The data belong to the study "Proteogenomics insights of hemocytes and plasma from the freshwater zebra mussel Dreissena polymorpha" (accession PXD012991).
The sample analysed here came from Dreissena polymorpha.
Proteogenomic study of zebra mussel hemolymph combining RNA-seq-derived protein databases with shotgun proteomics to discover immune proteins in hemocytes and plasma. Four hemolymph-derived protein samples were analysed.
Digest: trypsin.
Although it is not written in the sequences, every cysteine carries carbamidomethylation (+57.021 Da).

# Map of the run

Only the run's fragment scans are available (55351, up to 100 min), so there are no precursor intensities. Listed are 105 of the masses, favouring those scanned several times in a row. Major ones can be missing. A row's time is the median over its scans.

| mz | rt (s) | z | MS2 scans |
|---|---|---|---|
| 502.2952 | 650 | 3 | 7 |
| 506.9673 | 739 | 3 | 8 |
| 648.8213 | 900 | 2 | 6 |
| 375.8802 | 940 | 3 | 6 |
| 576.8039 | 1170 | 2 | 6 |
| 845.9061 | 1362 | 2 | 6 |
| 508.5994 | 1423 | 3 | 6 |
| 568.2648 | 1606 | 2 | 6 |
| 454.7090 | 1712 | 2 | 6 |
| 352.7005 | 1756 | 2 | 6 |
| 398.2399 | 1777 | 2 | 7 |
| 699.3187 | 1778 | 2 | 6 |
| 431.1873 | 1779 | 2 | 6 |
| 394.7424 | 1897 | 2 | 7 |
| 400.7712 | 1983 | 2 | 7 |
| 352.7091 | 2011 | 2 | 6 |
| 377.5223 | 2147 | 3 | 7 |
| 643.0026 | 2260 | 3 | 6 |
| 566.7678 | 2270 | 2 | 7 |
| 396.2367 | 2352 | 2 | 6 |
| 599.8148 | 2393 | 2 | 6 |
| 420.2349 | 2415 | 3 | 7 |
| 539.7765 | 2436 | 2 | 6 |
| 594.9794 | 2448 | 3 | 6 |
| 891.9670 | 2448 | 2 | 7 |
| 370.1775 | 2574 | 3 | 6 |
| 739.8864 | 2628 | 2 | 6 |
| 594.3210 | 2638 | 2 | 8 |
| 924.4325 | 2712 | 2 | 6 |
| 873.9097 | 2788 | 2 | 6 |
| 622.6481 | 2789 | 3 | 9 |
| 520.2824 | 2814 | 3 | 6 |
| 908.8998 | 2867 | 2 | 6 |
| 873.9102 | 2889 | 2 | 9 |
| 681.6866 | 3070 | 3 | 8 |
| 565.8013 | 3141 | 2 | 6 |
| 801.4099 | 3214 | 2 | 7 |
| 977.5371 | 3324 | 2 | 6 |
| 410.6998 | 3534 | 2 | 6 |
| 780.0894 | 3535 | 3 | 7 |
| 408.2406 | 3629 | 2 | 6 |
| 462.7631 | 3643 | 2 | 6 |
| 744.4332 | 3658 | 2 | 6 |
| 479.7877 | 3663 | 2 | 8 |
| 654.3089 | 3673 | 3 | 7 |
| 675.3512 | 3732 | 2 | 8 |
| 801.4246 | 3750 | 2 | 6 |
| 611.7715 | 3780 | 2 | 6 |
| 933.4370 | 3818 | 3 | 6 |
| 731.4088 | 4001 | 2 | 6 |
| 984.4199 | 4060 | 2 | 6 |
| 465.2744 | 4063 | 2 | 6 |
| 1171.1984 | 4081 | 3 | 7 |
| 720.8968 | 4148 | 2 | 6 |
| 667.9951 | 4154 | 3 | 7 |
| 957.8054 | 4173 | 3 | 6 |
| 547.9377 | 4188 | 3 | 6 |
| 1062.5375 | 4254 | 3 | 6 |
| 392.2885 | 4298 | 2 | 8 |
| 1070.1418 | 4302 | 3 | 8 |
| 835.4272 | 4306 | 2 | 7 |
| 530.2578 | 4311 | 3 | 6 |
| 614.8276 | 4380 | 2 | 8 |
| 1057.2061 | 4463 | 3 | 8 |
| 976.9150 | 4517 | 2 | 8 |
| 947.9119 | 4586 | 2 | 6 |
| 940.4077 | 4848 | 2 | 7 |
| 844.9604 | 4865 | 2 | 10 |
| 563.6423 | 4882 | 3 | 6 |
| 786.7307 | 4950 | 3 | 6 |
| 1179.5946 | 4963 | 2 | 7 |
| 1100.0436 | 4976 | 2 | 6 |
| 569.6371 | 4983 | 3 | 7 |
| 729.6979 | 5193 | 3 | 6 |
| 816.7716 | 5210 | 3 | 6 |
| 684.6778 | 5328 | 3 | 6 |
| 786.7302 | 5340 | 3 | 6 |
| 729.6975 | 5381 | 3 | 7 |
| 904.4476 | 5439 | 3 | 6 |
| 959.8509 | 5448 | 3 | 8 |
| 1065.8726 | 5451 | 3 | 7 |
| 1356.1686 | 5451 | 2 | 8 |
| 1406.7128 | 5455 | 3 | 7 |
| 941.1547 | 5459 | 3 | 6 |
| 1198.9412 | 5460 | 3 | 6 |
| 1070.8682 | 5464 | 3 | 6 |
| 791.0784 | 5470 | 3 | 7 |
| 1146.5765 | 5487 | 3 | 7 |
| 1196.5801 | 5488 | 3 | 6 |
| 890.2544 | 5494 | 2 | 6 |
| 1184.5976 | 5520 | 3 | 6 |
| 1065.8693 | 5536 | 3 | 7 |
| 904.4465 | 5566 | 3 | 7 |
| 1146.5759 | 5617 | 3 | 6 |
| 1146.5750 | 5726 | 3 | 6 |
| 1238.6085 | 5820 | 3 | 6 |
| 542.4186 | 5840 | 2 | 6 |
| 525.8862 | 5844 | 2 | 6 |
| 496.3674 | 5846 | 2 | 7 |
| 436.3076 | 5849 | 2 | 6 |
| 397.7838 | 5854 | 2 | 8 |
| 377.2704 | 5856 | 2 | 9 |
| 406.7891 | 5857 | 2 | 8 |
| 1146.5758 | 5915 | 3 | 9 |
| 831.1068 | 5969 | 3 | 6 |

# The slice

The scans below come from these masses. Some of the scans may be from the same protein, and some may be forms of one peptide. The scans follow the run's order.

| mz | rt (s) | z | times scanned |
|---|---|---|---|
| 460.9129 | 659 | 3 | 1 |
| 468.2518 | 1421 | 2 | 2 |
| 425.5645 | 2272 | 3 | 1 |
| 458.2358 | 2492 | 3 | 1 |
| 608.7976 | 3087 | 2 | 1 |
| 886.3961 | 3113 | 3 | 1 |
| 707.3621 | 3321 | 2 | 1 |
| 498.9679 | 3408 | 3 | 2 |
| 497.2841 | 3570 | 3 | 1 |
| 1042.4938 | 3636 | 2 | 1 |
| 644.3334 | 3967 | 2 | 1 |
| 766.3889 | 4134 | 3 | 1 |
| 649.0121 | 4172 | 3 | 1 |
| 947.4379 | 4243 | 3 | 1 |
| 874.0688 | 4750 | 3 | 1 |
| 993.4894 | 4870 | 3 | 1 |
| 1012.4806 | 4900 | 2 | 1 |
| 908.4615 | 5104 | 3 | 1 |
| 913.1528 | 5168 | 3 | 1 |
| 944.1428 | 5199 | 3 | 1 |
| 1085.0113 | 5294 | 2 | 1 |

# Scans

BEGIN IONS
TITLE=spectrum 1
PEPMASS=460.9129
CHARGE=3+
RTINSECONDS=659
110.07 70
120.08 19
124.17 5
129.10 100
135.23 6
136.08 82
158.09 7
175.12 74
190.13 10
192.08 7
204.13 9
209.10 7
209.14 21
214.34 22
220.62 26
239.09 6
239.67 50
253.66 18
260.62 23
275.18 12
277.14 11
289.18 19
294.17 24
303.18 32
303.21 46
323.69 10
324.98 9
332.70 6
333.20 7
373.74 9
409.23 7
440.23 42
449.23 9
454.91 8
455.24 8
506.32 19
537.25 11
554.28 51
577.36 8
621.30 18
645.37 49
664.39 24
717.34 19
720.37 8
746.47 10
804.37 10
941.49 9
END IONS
Peak assignments: imm. Y 136.08 | y1+ 175.12 | imm. H 110.07 | y4+ 554.28 | y3+ 440.23 | y2+ 303.18 | y3++ 220.62 | b6+ 664.39 | b2+ 294.17 | b5++ 289.18 | b4+ 506.32 | y5+ 717.34 | b4++ 253.66 | y4-NH3+ 537.25 | b2-NH3+ 277.14 | b6-H2O++ 323.69 | y6+ 804.37 | b8+ 941.49 | b3++ 204.13 | b5+ 577.36 | precursor-NH3+++ 455.24 | precursor-H2O+++ 454.91 | y1-NH3+ 158.09 | b6++ 332.70
Candidate: HRIVASYNHQR
Estimated confidence: confident, 99%
From: EF-hand domain-containing protein (DPMN_034142, A0A9D4M6Z6)

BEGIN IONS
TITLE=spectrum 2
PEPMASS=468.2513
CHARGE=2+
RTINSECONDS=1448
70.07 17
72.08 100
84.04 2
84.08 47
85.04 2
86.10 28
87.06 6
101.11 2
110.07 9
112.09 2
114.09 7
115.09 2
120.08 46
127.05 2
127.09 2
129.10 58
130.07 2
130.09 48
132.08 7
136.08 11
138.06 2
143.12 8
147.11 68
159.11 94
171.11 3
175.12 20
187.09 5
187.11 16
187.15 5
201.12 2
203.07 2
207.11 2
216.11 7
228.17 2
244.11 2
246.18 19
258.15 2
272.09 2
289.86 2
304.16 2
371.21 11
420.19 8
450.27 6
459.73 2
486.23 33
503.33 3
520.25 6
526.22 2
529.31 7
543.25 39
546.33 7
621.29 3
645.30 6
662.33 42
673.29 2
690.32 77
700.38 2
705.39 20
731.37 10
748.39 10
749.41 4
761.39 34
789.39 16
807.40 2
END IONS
Peak assignments: imm. V 72.08 | b6+ 690.32 | y1+ 147.11 | y1-H2O+ 129.10 | y1-NH3+ 130.09 | imm. K-NH3 84.08 | imm. F 120.08 | a6+ 662.33 | b5+ 543.25 | a7+ 761.39 | b4+ 486.23 | y2+ 246.18 | b7+ 789.39 | b3+ 371.21 | y4+ 450.27 | precursor-NH3++ 459.73 | b6-NH3+ 673.29 | imm. R-NH3 112.09 | y2-H2O+ 228.17 | imm. K 101.11 | b5-NH3+ 526.22
Candidate: RVDDGFVK
Estimated confidence: fairly confident, 90%
From: EF-hand domain-containing protein (DPMN_034142, A0A9D4M6Z6)

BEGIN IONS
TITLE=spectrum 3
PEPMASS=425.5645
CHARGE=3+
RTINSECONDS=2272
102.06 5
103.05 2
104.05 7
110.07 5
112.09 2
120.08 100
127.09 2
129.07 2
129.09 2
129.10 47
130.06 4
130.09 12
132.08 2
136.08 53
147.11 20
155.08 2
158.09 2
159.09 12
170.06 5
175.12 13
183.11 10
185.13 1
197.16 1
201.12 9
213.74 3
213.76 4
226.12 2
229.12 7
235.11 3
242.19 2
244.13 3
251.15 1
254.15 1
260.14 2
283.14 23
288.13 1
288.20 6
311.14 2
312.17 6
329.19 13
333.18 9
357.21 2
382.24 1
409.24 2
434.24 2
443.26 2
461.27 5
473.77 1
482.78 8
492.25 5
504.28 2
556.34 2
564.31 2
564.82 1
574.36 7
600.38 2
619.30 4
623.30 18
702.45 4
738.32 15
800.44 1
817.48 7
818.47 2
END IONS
Peak assignments: imm. F 120.08 | imm. Y 136.08 | y1-H2O+ 129.10 | a2+ 283.14 | y1+ 147.11 | y1-NH3+ 130.09 | y3+ 333.18 | y8++ 482.78 | y5+ 574.36 | y7+ 817.48 | y4+ 461.27 | imm. E 102.06 | y6+ 702.45 | int. DK 244.13 | y9++ 564.31 | int. KL 242.19 | int. FDKL 504.28 | y7++ 409.24 | b2+ 311.14 | int. DKL 357.21 | y8-H2O++ 473.77
Candidate: FYFDKLKGEK
Estimated confidence: confident, 99%
From: Uncharacterized protein (DPMN_035212, A0A9D4RMP5)

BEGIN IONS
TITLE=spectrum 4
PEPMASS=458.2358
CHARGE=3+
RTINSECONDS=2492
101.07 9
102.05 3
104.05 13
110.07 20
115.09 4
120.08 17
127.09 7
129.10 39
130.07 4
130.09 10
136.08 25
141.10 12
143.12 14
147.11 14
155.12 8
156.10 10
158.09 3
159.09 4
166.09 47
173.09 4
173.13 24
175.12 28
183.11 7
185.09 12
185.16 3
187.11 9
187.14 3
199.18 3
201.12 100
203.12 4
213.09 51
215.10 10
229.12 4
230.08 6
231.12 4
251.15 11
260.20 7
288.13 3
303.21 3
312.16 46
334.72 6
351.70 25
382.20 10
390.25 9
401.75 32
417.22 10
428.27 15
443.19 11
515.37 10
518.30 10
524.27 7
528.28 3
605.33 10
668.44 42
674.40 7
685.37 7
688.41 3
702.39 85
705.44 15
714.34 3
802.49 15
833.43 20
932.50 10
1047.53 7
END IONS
Peak assignments: a2+ 201.12 | y6+ 702.39 | int. PDV 312.16 | y1+ 175.12 | y6++ 351.70 | y7+ 833.43 | imm. M 104.05 | int. PDVM 443.19 | y5+ 605.33 | y7++ 417.22 | y4+ 518.30 | y10+++ 382.20 | y8+ 932.50 | y3+ 390.25 | imm. Q 101.07 | y9+ 1047.53 | y9++ 524.27 | y6-NH3+ 685.37 | b2+ 229.12 | int. PSQSK 528.28 | y2+ 303.21 | y1-NH3+ 158.09
Candidate: DIPDVMPSQSKR
Estimated confidence: confident, 99%
From: EF-hand domain-containing protein (DPMN_034142, A0A9D4M6Z6)

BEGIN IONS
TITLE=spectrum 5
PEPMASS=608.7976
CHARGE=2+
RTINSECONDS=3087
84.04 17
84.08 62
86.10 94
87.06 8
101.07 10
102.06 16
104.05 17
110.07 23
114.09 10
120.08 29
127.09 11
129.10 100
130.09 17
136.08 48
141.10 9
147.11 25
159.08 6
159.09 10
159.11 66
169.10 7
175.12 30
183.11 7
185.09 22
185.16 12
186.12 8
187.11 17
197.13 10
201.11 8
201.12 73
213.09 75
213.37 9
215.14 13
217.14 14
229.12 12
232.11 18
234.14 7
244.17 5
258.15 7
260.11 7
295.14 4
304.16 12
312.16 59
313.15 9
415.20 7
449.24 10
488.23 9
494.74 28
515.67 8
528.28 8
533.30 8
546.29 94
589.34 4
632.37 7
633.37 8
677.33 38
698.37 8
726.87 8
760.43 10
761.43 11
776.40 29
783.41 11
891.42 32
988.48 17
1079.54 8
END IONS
Compared with scan 4, the neutral mass is about 156.10 Da lighter. Shared peaks include scan 4's b2+. Shifted by that mass: that scan's y2+ to 147.11 (y1+ here), y3+ to 234.14 (y2+ here), y5+ to 449.24 (y4+ here), y6+ to 546.29 (y5+ here), y7+ to 677.33 (y6+ here).
Peak assignments: y1-H2O+ 129.10 | y5+ 546.29 | imm. L/I 86.10 | a2+ 201.12 | imm. K-NH3 84.08 | int. PDV 312.16 | y6+ 677.33 | y8+ 891.42 | y7+ 776.40 | y9++ 494.74 | y1+ 147.11 | y9+ 988.48 | imm. M 104.05 | imm. Q-NH3 84.04 | y1-NH3+ 130.09 | b2+ 229.12 | y4+ 449.24 | imm. Q 101.07 | y5-H2O+ 528.28 | int. VMPS 415.20 | y2+ 234.14
Candidate: DIPDVMPSQSK
Estimated confidence: confident, 99%
From: EF-hand domain-containing protein (DPMN_034142, A0A9D4M6Z6)

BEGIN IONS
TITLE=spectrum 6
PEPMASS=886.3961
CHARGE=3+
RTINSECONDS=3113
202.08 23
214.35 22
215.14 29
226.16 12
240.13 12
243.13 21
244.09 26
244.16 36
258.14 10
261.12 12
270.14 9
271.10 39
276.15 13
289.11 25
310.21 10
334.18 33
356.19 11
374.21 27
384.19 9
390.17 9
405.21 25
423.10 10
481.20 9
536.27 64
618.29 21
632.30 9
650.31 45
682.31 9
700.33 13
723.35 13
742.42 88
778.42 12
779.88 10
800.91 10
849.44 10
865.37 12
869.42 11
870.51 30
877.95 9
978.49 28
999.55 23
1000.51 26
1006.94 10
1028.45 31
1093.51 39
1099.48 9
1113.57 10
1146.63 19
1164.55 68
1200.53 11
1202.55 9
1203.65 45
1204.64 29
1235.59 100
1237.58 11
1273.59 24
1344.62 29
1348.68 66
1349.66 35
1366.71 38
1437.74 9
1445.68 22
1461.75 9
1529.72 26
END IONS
Peak assignments: y11+ 1235.59 | y10+ 1164.55 | y12+ 1348.68 | y4+ 536.27 | y5+ 650.31 | y9+ 1093.51 | b4-H2O+ 271.10 | y8+ 978.49 | int. NE 244.09 | b4+ 289.11 | b3+ 202.08 | y11++ 618.29 | y2+ 276.15 | a4+ 261.12 | y6+ 778.42 | y7+ 849.44 | y2-H2O+ 258.14 | int. M[Oxidation]CD 423.10 | y14-H2O++ 779.88 | y17++ 1006.94 | b5-H2O+ 384.19 | int. PYE 390.17 | y5-H2O+ 632.30 | y13+ 1461.75
Candidate: SGGSLNEEM[Oxidation]CDIIAADEAKNPYEK
Estimated confidence: confident, 99%
From: EF-hand domain-containing protein (DPMN_034142, A0A9D4M6Z6)
Likely interfering peptide: GIYAYGFEKPSAIQAR, 2+, precursor 885.96. Ions: b3+ 334.18 | b4+ 405.21 | y7+ 742.42 | y8+ 870.51 | y9+ 999.55 | y10+ 1146.63 | y12+ 1366.71 | y13+ 1437.74

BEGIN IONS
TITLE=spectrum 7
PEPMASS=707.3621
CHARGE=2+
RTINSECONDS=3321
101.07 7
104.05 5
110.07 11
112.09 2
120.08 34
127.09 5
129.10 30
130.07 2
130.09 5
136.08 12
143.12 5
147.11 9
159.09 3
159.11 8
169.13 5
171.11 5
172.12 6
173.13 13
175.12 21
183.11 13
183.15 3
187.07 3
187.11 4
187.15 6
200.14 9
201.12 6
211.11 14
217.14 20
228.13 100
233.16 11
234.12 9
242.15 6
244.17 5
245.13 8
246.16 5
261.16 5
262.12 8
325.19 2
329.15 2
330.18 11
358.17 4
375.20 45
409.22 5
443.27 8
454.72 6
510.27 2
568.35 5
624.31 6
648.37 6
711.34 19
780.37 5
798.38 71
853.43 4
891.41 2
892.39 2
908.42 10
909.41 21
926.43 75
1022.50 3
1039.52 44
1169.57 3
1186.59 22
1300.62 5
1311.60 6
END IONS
Peak assignments: b2+ 228.13 | y8+ 926.43 | y7+ 798.38 | b3+ 375.20 | y9+ 1039.52 | imm. F 120.08 | y10+ 1186.59 | y8-NH3+ 909.41 | y1+ 175.12 | y6+ 711.34 | b2-NH3+ 211.11 | imm. Y 136.08 | int. FL-CO 233.16 | y8-H2O+ 908.42 | a2+ 200.14 | int. NF-CO 234.12 | int. NF 262.12 | imm. Q 101.07 | y8-H2O++ 454.72 | y5+ 624.31 | int. LQ 242.15 | int. FL 261.16 | y11+ 1300.62 | y2+ 246.16 | y3+ 409.22 | y7-H2O+ 780.37 | b3-NH3+ 358.17 | y10-NH3+ 1169.57 | y9-NH3+ 1022.50 | imm. R-NH3 112.09
Candidate: LNFLQSSNTYAR
Estimated confidence: confident, 99%
From: Laminin G domain-containing protein (DPMN_051844, A0A9D4CIK3)

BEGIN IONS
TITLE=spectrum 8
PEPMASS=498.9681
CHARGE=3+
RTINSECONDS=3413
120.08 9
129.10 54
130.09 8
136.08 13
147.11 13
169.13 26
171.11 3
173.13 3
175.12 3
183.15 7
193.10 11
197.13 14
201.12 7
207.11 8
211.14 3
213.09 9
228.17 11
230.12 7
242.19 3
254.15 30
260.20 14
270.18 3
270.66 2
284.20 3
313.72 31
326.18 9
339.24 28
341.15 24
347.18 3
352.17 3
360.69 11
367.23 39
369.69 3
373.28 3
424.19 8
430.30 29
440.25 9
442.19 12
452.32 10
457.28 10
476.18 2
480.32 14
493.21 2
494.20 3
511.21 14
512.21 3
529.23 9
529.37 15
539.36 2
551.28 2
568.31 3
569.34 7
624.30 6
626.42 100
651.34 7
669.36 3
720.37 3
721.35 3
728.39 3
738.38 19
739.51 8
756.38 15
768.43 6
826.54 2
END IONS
Peak assignments: y6+ 626.42 | y1-H2O+ 129.10 | int. IPVG 367.23 | y6++ 313.72 | int. PVG 254.15 | y4+ 430.30 | int. VP-CO 169.13 | int. PDQ 341.15 | b7-H2O+ 738.38 | y5+ 529.37 | b7+ 756.38 | y2+ 260.20 | int. VP 197.13 | int. PVGLL 480.32 | y1+ 147.11 | int. PDQT 442.19 | b2+ 228.17 | b6-H2O++ 326.18 | int. PD 213.09 | b4+ 440.25 | y1-NH3+ 130.09 | y7+ 739.51 | int. QT 230.12 | b6-H2O+ 651.34 | int. SI 201.12 | a7+ 728.39 | int. VGL 270.18 | b7-H2O++ 369.69 | int. SI-CO 173.13 | b5+ 568.31 | int. GL 171.11 | y2-H2O+ 242.19 | b6+ 669.36 | b2-NH3+ 211.14 | int. GLL 284.20 | y3+ 373.28 | y8+ 826.54 | b5-NH3+ 551.28
Candidate: KVPDQTSIPVGLLK
Estimated confidence: confident, 99%
From: EF-hand domain-containing protein (DPMN_034142, A0A9D4M6Z6)

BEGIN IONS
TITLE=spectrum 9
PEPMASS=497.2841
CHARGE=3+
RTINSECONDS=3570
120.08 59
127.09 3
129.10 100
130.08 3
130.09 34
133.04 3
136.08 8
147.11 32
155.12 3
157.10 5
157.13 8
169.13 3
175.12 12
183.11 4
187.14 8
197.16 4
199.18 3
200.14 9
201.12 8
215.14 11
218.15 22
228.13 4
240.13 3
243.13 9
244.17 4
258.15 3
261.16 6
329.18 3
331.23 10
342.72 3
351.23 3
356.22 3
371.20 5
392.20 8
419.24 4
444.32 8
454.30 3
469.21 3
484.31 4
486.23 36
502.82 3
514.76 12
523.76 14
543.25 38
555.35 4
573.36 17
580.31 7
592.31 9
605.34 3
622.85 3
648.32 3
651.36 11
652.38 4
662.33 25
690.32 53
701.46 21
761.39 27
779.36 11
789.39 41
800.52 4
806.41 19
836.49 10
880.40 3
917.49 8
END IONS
Compared with scan 2, the neutral mass is about 554.34 Da heavier. Shared peaks include scan 2's b4+, b5+, b6+, b7+ and y1+. Shifted by that mass: scan 2's y2+ to 800.52 (y7+ here).
Peak assignments: y1-H2O+ 129.10 | b2-NH3++ 120.08 | b6+ 690.32 | b7+ 789.39 | b5+ 543.25 | b4+ 486.23 | y1-NH3+ 130.09 | y1+ 147.11 | a7+ 761.39 | a6+ 662.33 | y2+ 218.15 | y6+ 701.46 | y5+ 573.36 | b9++ 523.76 | b9-H2O++ 514.76 | y3+ 331.23 | y2-H2O+ 200.14 | int. EL 243.13 | y4+ 444.32 | y2-NH3+ 201.12 | b8+ 917.49 | b10++ 580.31 | int. KELL 484.31 | y7+ 800.52 | y5-H2O+ 555.35 | int. KE 258.15 | y6-NH3++ 342.72 | int. ELL 356.22 | y6++ 351.23 | int. KE-H2O 240.13 | y9++ 502.82 | b4-NH3+ 469.21
Candidate: RVDDGFVKELLAK
Estimated confidence: confident, 99%
From: EF-hand domain-containing protein (DPMN_034142, A0A9D4M6Z6)
Likely interfering peptide: LTMNDLMR, 2+, precursor 497.25. Ions: y1+ 175.12 | b2+ 215.14 | y3+ 419.24 | y5+ 648.32 | y6+ 779.36 | y7+ 880.40

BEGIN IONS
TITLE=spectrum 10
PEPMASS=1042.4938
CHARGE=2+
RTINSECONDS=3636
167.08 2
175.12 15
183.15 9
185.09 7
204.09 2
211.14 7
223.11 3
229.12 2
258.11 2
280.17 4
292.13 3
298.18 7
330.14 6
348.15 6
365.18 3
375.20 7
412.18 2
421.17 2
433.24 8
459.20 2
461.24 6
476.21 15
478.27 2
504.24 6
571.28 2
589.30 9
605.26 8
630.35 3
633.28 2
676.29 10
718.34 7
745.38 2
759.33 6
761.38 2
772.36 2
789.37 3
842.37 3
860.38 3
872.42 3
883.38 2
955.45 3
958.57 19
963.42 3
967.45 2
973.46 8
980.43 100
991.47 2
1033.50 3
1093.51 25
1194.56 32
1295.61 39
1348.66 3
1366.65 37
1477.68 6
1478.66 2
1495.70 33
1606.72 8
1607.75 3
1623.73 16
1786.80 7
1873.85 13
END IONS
Peak assignments: y8+ 980.43 | y11+ 1295.61 | y12+ 1366.65 | y13+ 1495.70 | y10+ 1194.56 | y9+ 1093.51 | y14+ 1623.73 | y1+ 175.12 | int. PSYQ 476.21 | y16+ 1873.85 | int. PSYQEA 676.29 | b5+ 589.30 | a2+ 183.15 | y14-NH3+ 1606.72 | a4+ 433.24 | b9-H2O+ 973.46 | int. PSYQE 605.26 | y3+ 375.20 | b3+ 298.18 | b2+ 211.14 | y15+ 1786.80 | int. PS 185.09 | b6+ 718.34 | int. PSY-H2O 330.14 | y4+ 504.24 | y13-H2O+ 1477.68 | b4+ 461.24 | int. PSY 348.15 | b3-H2O+ 280.17 | precursor-H2O++ 1033.50 | b7+ 789.37 | int. YQ 292.13 | y8-NH3+ 963.42 | b8-H2O+ 872.42 | y13-NH3+ 1478.66 | b5-H2O+ 571.28 | int. YQE 421.17 | y5+ 633.28 | a7+ 761.38 | b9+ 991.47 | b7-NH3+ 772.36 | int. QE 258.11 | y7+ 883.38 | int. PS-H2O 167.08
Candidate: LPSYQEATTLPSYEEAER
Estimated confidence: confident, 99%
From: Uncharacterized protein (DPMN_105763, A0A9D4K3S7)

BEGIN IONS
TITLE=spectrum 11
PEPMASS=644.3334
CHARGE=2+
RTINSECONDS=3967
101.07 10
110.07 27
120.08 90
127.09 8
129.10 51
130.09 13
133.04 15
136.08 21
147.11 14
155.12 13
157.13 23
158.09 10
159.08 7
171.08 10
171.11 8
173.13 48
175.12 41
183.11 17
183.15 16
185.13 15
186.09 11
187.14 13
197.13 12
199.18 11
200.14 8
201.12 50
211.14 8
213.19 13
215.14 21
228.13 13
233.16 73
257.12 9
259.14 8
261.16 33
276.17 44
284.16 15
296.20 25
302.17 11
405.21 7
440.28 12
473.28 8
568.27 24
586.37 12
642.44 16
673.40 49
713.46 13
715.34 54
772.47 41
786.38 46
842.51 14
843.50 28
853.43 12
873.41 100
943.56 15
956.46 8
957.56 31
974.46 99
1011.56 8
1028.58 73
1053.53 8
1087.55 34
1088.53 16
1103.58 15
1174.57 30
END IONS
Peak assignments: y7+ 873.41 | y8+ 974.46 | imm. F 120.08 | y5+ 715.34 | b2+ 201.12 | a2+ 173.13 | y6+ 786.38 | y2+ 276.17 | y1+ 175.12 | y9+ 1087.55 | y10+ 1174.57 | b3-H2O+ 296.20 | y4+ 568.27 | int. LT 215.14 | imm. Y 136.08 | b2-H2O+ 183.11 | int. SLT-H2O 284.16 | int. LT-CO 187.14 | int. LT-H2O 197.13 | int. SLT 302.17 | y1-NH3+ 158.09 | y2-NH3+ 259.14 | int. SA 159.08 | y3+ 405.21
Candidate: LSLTSAFYETR
Estimated confidence: confident, 99%
From: Laminin G domain-containing protein (DPMN_051844, A0A9D4CIK3)

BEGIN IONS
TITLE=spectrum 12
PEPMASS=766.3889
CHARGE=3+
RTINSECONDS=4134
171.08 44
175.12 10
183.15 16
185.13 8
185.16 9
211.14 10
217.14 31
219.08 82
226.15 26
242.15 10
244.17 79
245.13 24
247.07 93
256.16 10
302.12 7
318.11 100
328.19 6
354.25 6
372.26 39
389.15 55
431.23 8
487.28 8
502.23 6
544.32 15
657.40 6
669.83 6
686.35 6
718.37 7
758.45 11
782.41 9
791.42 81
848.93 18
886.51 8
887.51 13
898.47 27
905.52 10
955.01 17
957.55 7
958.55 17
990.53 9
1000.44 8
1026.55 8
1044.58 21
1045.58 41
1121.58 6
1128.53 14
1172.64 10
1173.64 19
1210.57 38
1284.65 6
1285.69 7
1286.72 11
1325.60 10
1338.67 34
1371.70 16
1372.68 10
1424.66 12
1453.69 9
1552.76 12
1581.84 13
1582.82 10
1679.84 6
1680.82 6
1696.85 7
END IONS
Peak assignments: b3+ 318.11 | b2+ 247.07 | a2+ 219.08 | y13++ 791.42 | y2+ 244.17 | b4+ 389.15 | y3+ 372.26 | y15++ 898.47 | y2-H2O+ 226.15 | y14++ 848.93 | y16++ 955.01 | int. PI-CO 183.15 | y11+ 1371.70 | y7-H2O+ 887.51 | y13+ 1581.84 | int. PI 211.14 | y7+ 905.52 | int. AAI 256.16 | y17++ 990.53 | y13-H2O++ 782.41 | int. AI 185.13 | y4+ 487.28 | y14+ 1696.85 | y9+ 1121.58 | b5+ 502.23 | y3-H2O+ 354.25 | int. IVD 328.19 | y11++ 686.35 | y10+ 1284.65 | y14-NH3+ 1679.84
Candidate: DMAAIVDPISYTDRYVDKPK
Estimated confidence: confident, 99%
From: Uncharacterized protein (DPMN_035212, A0A9D4RMP5)

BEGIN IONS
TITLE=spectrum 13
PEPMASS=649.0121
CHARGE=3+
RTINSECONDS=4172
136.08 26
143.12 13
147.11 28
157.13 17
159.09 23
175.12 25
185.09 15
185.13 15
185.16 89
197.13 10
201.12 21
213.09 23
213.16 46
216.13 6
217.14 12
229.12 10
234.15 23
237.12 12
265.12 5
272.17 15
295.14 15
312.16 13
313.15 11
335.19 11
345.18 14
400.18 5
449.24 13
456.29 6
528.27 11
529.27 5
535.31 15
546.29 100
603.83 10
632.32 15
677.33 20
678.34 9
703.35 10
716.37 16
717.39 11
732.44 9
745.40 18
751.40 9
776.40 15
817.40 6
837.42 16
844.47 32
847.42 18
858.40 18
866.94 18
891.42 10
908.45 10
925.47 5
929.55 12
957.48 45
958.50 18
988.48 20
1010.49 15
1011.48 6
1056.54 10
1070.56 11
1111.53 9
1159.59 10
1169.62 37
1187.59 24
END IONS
Relative to scan 5, this peptide measures about 728.43 Da heavier. The peaks in common include that scan's y1+, y2+, y4+, y5+, y6+, y7+, y8+ and y9+.
Peak assignments: y5+ 546.29 | a2+ 185.16 | b2+ 213.16 | b10+ 1169.62 | b7+ 844.47 | y1+ 147.11 | int. PD 213.09 | y2+ 234.15 | int. DI-CO 201.12 | y9+ 988.48 | y6+ 677.33 | y15++ 866.94 | int. PS 185.09 | int. PSQ-H2O 295.14 | y7+ 776.40 | y3-NH3+ 345.18 | y4+ 449.24 | int. PDV 312.16 | int. PSQ 313.15 | int. DI 229.12 | y8+ 891.42 | y12-NH3++ 678.34 | y14++ 817.40 | y2-H2O+ 216.13 | int. PSQS 400.18 | y5-NH3+ 529.27
Candidate: VLVNFRDIPDVMPSQSK
Estimated confidence: confident, 99%
From: EF-hand domain-containing protein (DPMN_034142, A0A9D4M6Z6)

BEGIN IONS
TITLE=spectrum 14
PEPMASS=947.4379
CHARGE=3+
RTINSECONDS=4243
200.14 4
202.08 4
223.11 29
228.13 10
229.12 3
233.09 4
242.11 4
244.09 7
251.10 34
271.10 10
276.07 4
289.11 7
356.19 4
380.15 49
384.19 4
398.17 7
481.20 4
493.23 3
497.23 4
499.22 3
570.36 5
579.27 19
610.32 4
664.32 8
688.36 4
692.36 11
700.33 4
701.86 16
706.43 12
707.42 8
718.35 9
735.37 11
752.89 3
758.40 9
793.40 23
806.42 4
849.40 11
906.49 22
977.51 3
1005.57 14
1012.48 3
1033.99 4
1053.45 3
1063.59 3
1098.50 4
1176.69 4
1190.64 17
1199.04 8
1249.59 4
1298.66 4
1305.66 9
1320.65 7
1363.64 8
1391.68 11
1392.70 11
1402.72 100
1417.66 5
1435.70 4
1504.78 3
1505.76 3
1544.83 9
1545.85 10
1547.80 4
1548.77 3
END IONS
Peak assignments: y5+ 735.37 | y6+ 849.40 | b4-H2O+ 271.10 | y5-NH3+ 718.35 | y11+ 1363.64 | b4+ 289.11 | y12-NH3+ 1417.66 | y13+ 1547.80 | b5-H2O+ 384.19 | y17++ 1033.99 | b3+ 202.08 | y18++ 1098.50 | b20++ 1053.45 | b6-NH3+ 499.22 | y7+ 977.51
Candidate: SGGSLNEEMCDIIAADEAKNPYEK[Carbamyl]R
Estimated confidence: doubtful, 30%
From: EF-hand domain-containing protein (DPMN_034142, A0A9D4M6Z6), if the peptide is right

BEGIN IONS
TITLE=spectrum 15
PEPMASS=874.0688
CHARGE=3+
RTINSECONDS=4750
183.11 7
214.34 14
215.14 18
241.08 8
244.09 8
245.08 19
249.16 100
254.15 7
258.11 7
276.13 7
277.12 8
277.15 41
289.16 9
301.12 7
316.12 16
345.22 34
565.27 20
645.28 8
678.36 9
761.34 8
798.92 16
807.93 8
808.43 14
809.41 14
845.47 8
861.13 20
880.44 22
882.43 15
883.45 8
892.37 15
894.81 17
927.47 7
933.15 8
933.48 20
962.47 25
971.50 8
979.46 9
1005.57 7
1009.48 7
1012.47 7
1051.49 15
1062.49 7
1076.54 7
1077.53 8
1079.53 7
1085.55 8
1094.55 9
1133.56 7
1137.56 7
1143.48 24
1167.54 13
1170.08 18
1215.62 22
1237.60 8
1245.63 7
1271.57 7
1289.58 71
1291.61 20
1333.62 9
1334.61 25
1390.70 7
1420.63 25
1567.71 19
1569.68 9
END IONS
Peak assignments: a2+ 249.16 | y10+ 1289.58 | b2+ 277.15 | y7+ 962.47 | y11+ 1420.63 | y12+ 1567.71 | y10-H2O+ 1271.57 | int. GDQ 301.12
Candidate: YIISAGGDQFFMPDDSRFYFDK selected as M+1
Estimated confidence: tentative, 60%
From: Uncharacterized protein (DPMN_035212, A0A9D4RMP5), if the peptide is right

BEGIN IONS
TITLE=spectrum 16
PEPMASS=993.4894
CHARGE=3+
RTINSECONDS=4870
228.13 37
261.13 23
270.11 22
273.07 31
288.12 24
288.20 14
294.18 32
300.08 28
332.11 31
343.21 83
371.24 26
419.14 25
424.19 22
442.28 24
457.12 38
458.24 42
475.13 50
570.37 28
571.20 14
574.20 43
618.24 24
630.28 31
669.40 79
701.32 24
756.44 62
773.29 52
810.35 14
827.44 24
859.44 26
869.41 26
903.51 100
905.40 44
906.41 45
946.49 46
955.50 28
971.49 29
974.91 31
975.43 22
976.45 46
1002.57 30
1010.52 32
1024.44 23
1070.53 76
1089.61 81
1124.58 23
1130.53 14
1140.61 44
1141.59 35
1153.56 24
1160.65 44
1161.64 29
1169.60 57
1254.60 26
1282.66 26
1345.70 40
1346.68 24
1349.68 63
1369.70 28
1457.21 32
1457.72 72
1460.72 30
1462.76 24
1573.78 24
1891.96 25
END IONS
Peak assignments: y8+ 903.51 | y10+ 1089.61 | y7+ 756.44 | y11+ 1160.65 | y9+ 1002.57 | y5+ 570.37 | y3+ 371.24 | y4+ 442.28 | b3+ 288.12 | b3-H2O+ 270.11 | b20-NH3++ 1130.53
Candidate: ATDFM[Oxidation]FDLKPEEFDLASVFGEKAPVR selected as M+3
Estimated confidence: fairly confident, 90%
From: EF-hand domain-containing protein (DPMN_034142, A0A9D4M6Z6)

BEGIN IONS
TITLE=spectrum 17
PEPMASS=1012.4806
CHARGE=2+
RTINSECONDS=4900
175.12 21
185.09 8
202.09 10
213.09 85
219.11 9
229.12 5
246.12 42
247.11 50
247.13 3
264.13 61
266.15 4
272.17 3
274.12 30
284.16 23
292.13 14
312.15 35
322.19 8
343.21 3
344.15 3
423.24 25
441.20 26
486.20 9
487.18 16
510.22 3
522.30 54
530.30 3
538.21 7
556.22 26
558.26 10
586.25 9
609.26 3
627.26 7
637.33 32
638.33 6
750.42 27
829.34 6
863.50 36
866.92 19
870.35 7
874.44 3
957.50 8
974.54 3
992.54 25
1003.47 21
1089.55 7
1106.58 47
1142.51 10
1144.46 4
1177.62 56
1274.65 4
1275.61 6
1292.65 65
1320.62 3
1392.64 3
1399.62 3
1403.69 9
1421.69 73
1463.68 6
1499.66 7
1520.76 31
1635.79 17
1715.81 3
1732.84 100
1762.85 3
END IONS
Peak assignments: y15+ 1732.84 | int. PD 213.09 | y12+ 1421.69 | y11+ 1292.65 | a2+ 264.13 | y10+ 1177.62 | y4+ 522.30 | y9+ 1106.58 | y7+ 863.50 | int. PDV 312.15 | y5+ 637.33 | y13+ 1520.76 | b2-H2O+ 274.12 | y6+ 750.42 | int. PDVED 556.22 | int. PDVE 441.20 | y8+ 992.54 | y3+ 423.24 | y1+ 175.12 | precursor-H2O++ 1003.47 | y15++ 866.92 | y14+ 1635.79 | b4-NH3+ 487.18 | b2+ 292.13 | b4-H2O+ 486.20 | y12-H2O+ 1403.69 | b5-NH3+ 586.25 | y2+ 322.19 | int. PD-CO 185.09 | int. PDVEDA 627.26 | b7-H2O+ 829.34 | int. VE 229.12 | y11-H2O+ 1274.65 | y15-NH3+ 1715.81 | int. DVE 344.15 | y8-H2O+ 974.54
Candidate: QYPDVEDANELLDVTFR
Estimated confidence: confident, 99%
From: EF-hand domain-containing protein (DPMN_034142, A0A9D4M6Z6)

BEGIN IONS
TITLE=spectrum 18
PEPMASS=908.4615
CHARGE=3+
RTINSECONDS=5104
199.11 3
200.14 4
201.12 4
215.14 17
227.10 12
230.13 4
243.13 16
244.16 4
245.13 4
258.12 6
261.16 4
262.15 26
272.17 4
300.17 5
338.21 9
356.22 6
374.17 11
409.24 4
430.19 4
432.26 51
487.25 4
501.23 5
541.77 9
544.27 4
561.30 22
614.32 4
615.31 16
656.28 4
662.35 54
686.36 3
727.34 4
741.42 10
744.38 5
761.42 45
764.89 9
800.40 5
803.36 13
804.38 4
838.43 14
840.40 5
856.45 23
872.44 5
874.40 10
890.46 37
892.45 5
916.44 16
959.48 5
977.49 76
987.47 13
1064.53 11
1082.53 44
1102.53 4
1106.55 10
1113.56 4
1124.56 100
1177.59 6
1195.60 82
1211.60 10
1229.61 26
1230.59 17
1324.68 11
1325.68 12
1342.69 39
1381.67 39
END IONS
Peak assignments: y10+ 1124.56 | y11+ 1195.60 | y9+ 977.49 | y6+ 662.35 | y4+ 432.26 | y7+ 761.42 | b10+ 1082.53 | b12+ 1342.69 | y12+ 1381.67 | y8+ 890.46 | b11+ 1229.61 | y2+ 262.15 | b8+ 856.45 | y5+ 561.30 | a2+ 215.14 | b11++ 615.31 | b2+ 243.13 | b8-H2O+ 838.43 | b12-NH3+ 1325.68 | int. PE 227.10 | int. PEF 374.17 | b12-H2O+ 1324.68 | b10-H2O+ 1064.53 | b7+ 741.42 | b11-H2O+ 1211.60 | y10-H2O+ 1106.55 | b3-H2O+ 338.21 | b10++ 541.77 | b13++ 764.89 | int. WA 258.12 | b3+ 356.22 | y11-H2O+ 1177.59 | int. LW 300.17 | y9-H2O+ 959.48 | int. PEFLWA 744.38 | b14++ 800.40 | y8-H2O+ 872.44 | int. WA-CO 230.13 | int. AK 200.14 | int. VT 201.12 | y2-NH3+ 245.13 | int. FL 261.16 | int. LW-CO 272.17 | b4-H2O+ 409.24 | y5-NH3+ 544.27 | int. KGED 430.19 | int. PE-CO 199.11
Candidate: ELLAKGEDPEFLWAFSEVTEGISR
Estimated confidence: confident, 99%
From: EF-hand domain-containing protein (DPMN_034142, A0A9D4M6Z6)

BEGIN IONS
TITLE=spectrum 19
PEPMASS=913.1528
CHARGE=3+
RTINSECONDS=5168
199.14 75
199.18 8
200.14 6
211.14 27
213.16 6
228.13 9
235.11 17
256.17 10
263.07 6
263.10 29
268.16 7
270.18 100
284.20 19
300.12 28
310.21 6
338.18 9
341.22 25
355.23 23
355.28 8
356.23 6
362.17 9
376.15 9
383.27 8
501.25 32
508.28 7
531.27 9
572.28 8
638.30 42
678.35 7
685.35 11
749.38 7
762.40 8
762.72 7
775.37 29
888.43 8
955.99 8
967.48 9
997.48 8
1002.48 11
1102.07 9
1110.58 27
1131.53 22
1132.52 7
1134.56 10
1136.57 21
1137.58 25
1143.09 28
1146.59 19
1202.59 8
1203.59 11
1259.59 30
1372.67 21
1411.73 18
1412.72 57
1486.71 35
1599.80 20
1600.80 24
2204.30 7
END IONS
Peak assignments: b3+ 270.18 | b2+ 199.14 | y4+ 638.30 | y11+ 1486.71 | y3+ 501.25 | y9+ 1259.59 | y5+ 775.37 | int. PI 211.14 | int. LLN 341.22 | y12+ 13C 1600.80 | int. VAIA 355.23 | y8+ 1131.53 | y10+ 1372.67 | y12+ 1599.80 | int. VAI 284.20 | int. PIVM[Oxidation]DL 685.35 | y7+ 1002.48 | int. AIA 256.17 | int. M[Oxidation]DL 376.15 | y2+ 338.18 | int. LN 228.13 | b4+ 383.27 | int. PIVM[Oxidation]D 572.28 | int. PIV 310.21 | int. M[Oxidation]D 263.07 | int. IV 213.16
Candidate: VVAIAPIVM[Oxidation]DLLNLQENLHHYYR
Estimated confidence: confident, 99%
From: Uncharacterized protein (DPMN_035212, A0A9D4RMP5)

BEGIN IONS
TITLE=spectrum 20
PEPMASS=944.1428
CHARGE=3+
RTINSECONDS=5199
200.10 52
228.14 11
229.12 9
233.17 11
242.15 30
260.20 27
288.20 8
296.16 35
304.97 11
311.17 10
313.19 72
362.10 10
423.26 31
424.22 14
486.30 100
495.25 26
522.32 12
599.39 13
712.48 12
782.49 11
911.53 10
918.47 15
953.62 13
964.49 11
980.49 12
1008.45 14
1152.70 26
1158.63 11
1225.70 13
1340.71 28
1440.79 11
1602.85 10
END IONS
Peak assignments: b3+ 313.19 | b2+ 200.10 | b3-NH3+ 296.16 | y3+ 423.26 | int. LQ 242.15 | y10+ 1340.71 | y2+ 260.20 | b5-NH3+ 495.25 | b4-NH3+ 424.22 | y9+ 1225.70 | y16++ 980.49 | y4+ 522.32 | y6+ 782.49 | y12+ 1602.85 | y7+ 911.53 | int. DMD 362.10 | int. ID 229.12
Candidate: QALQAIDMDANGYVDWKEFLVYLK
Estimated confidence: fairly confident, 90%
From: EF-hand domain-containing protein (DPMN_034142, A0A9D4M6Z6)

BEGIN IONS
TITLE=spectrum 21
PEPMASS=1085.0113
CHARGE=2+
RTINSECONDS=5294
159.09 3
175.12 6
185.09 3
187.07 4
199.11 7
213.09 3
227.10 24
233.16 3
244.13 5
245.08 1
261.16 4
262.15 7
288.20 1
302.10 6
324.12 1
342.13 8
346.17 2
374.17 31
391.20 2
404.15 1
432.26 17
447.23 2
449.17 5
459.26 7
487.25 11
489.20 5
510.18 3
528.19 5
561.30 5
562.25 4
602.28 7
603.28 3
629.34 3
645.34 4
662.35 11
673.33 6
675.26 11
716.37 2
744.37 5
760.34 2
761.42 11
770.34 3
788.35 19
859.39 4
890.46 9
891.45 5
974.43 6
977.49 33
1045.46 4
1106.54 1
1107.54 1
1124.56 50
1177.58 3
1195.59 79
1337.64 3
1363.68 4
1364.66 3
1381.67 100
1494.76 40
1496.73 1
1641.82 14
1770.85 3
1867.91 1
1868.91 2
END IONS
Relative to scan 18, this peptide measures about 554.35 Da lighter. The peaks in common include that scan's y5+, y6+, y7+, y8+, y9+, y10+, y11+ and y12+. Moved by the same mass: that scan's b8+ to 302.10 (b3+ here), b10+ to 528.19 (b5+ here), b11+ to 675.26 (b6+ here), b12+ to 788.35 (b7+ here).
Peak assignments: y12+ 1381.67 | y11+ 1195.59 | y10+ 1124.56 | y13+ 1494.76 | y9+ 977.49 | int. PEF 374.17 | int. PE 227.10 | b7+ 788.35 | y4+ 432.26 | y14+ 1641.82 | y6+ 662.35 | b6+ 675.26 | y7+ 761.42 | int. PEFL 487.25 | y8+ 890.46 | int. EDP 342.13 | y2+ 262.15 | int. PE-CO 199.11 | y1+ 175.12 | b3+ 302.10 | b8+ 974.43 | int. DPEF 489.20 | b5+ 528.19 | int. PEFLWA 744.37 | y5+ 561.30 | int. FL 261.16 | b2+ 187.07 | b9+ 1045.46 | int. DP 213.09 | int. FL-CO 233.16 | b7-H2O+ 770.34 | y11-H2O+ 1177.58 | imm. W 159.09 | b5-H2O+ 510.18 | int. DP-CO 185.09 | y12-NH3+ 1364.66 | y16+ 13C 1868.91 | int. EDP-H2O 324.12 | y16+ 1867.91 | y10-H2O+ 13C 1107.54 | int. ED 245.08 | y10-H2O+ 1106.54
Candidate: GEDPEFLWAFSEVTEGISR
Estimated confidence: confident, 99%
From: EF-hand domain-containing protein (DPMN_034142, A0A9D4M6Z6)

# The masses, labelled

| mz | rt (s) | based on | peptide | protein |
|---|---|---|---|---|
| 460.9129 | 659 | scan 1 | HRIVASYNHQR | EF-hand domain-containing protein (A0A9D4M6Z6) |
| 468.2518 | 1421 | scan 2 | RVDDGFVK | EF-hand domain-containing protein (A0A9D4M6Z6) |
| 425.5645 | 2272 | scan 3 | FYFDKLKGEK | Uncharacterized protein (A0A9D4RMP5) |
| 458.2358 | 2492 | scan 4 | DIPDVMPSQSKR | EF-hand domain-containing protein (A0A9D4M6Z6) |
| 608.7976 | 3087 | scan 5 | DIPDVMPSQSK | EF-hand domain-containing protein (A0A9D4M6Z6) |
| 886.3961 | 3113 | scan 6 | SGGSLNEEM[Oxidation]CDIIAADEAKNPYEK | EF-hand domain-containing protein (A0A9D4M6Z6) |
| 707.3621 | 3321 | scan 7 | LNFLQSSNTYAR | Laminin G domain-containing protein (A0A9D4CIK3) |
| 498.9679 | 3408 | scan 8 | KVPDQTSIPVGLLK | EF-hand domain-containing protein (A0A9D4M6Z6) |
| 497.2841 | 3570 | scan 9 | RVDDGFVKELLAK | EF-hand domain-containing protein (A0A9D4M6Z6) |
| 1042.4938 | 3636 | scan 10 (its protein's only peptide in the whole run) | LPSYQEATTLPSYEEAER | Uncharacterized protein (A0A9D4K3S7) (rests on one peptide) |
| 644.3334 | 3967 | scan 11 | LSLTSAFYETR | Laminin G domain-containing protein (A0A9D4CIK3) |
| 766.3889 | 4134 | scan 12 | DMAAIVDPISYTDRYVDKPK | Uncharacterized protein (A0A9D4RMP5) |
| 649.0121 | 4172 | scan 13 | VLVNFRDIPDVMPSQSK | EF-hand domain-containing protein (A0A9D4M6Z6) |
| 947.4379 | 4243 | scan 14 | SGGSLNEEMCDIIAADEAKNPYEK[Carbamyl]R (only a guess) | EF-hand domain-containing protein (A0A9D4M6Z6), if the peptide is right |
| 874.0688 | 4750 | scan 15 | YIISAGGDQFFMPDDSRFYFDK selected as M+1 (uncertain) | Uncharacterized protein (A0A9D4RMP5), if the peptide is right |
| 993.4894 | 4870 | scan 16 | ATDFM[Oxidation]FDLKPEEFDLASVFGEKAPVR selected as M+3 | EF-hand domain-containing protein (A0A9D4M6Z6) |
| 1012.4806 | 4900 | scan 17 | QYPDVEDANELLDVTFR | EF-hand domain-containing protein (A0A9D4M6Z6) |
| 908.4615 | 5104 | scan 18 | ELLAKGEDPEFLWAFSEVTEGISR | EF-hand domain-containing protein (A0A9D4M6Z6) |
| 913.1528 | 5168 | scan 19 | VVAIAPIVM[Oxidation]DLLNLQENLHHYYR | Uncharacterized protein (A0A9D4RMP5) |
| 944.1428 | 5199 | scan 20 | QALQAIDMDANGYVDWKEFLVYLK | EF-hand domain-containing protein (A0A9D4M6Z6) |
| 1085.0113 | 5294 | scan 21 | GEDPEFLWAFSEVTEGISR | EF-hand domain-containing protein (A0A9D4M6Z6) |

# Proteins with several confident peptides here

- Scans 1, 2, 4, 5, 6, 8, 9, 13, 16, 17, 18, 20 and 21: 13 peptides of EF-hand domain-containing protein (DPMN_034142, A0A9D4M6Z6). These scans cover residues 69-125, 176-193, 337-362, 423-446, 495-518 and 523-539 of its 558 residues. Scan 14 may belong here too.
- Scans 3, 12 and 19: 3 peptides of Uncharacterized protein (DPMN_035212, A0A9D4RMP5). These scans cover residues 725-747, 775-794 and 812-821 of its 986 residues. Scan 15 may belong here too.
- Scans 7 and 11: 2 peptides of Laminin G domain-containing protein (DPMN_051844, A0A9D4CIK3). These scans cover residues 23-34 and 166-176 of its 260 residues.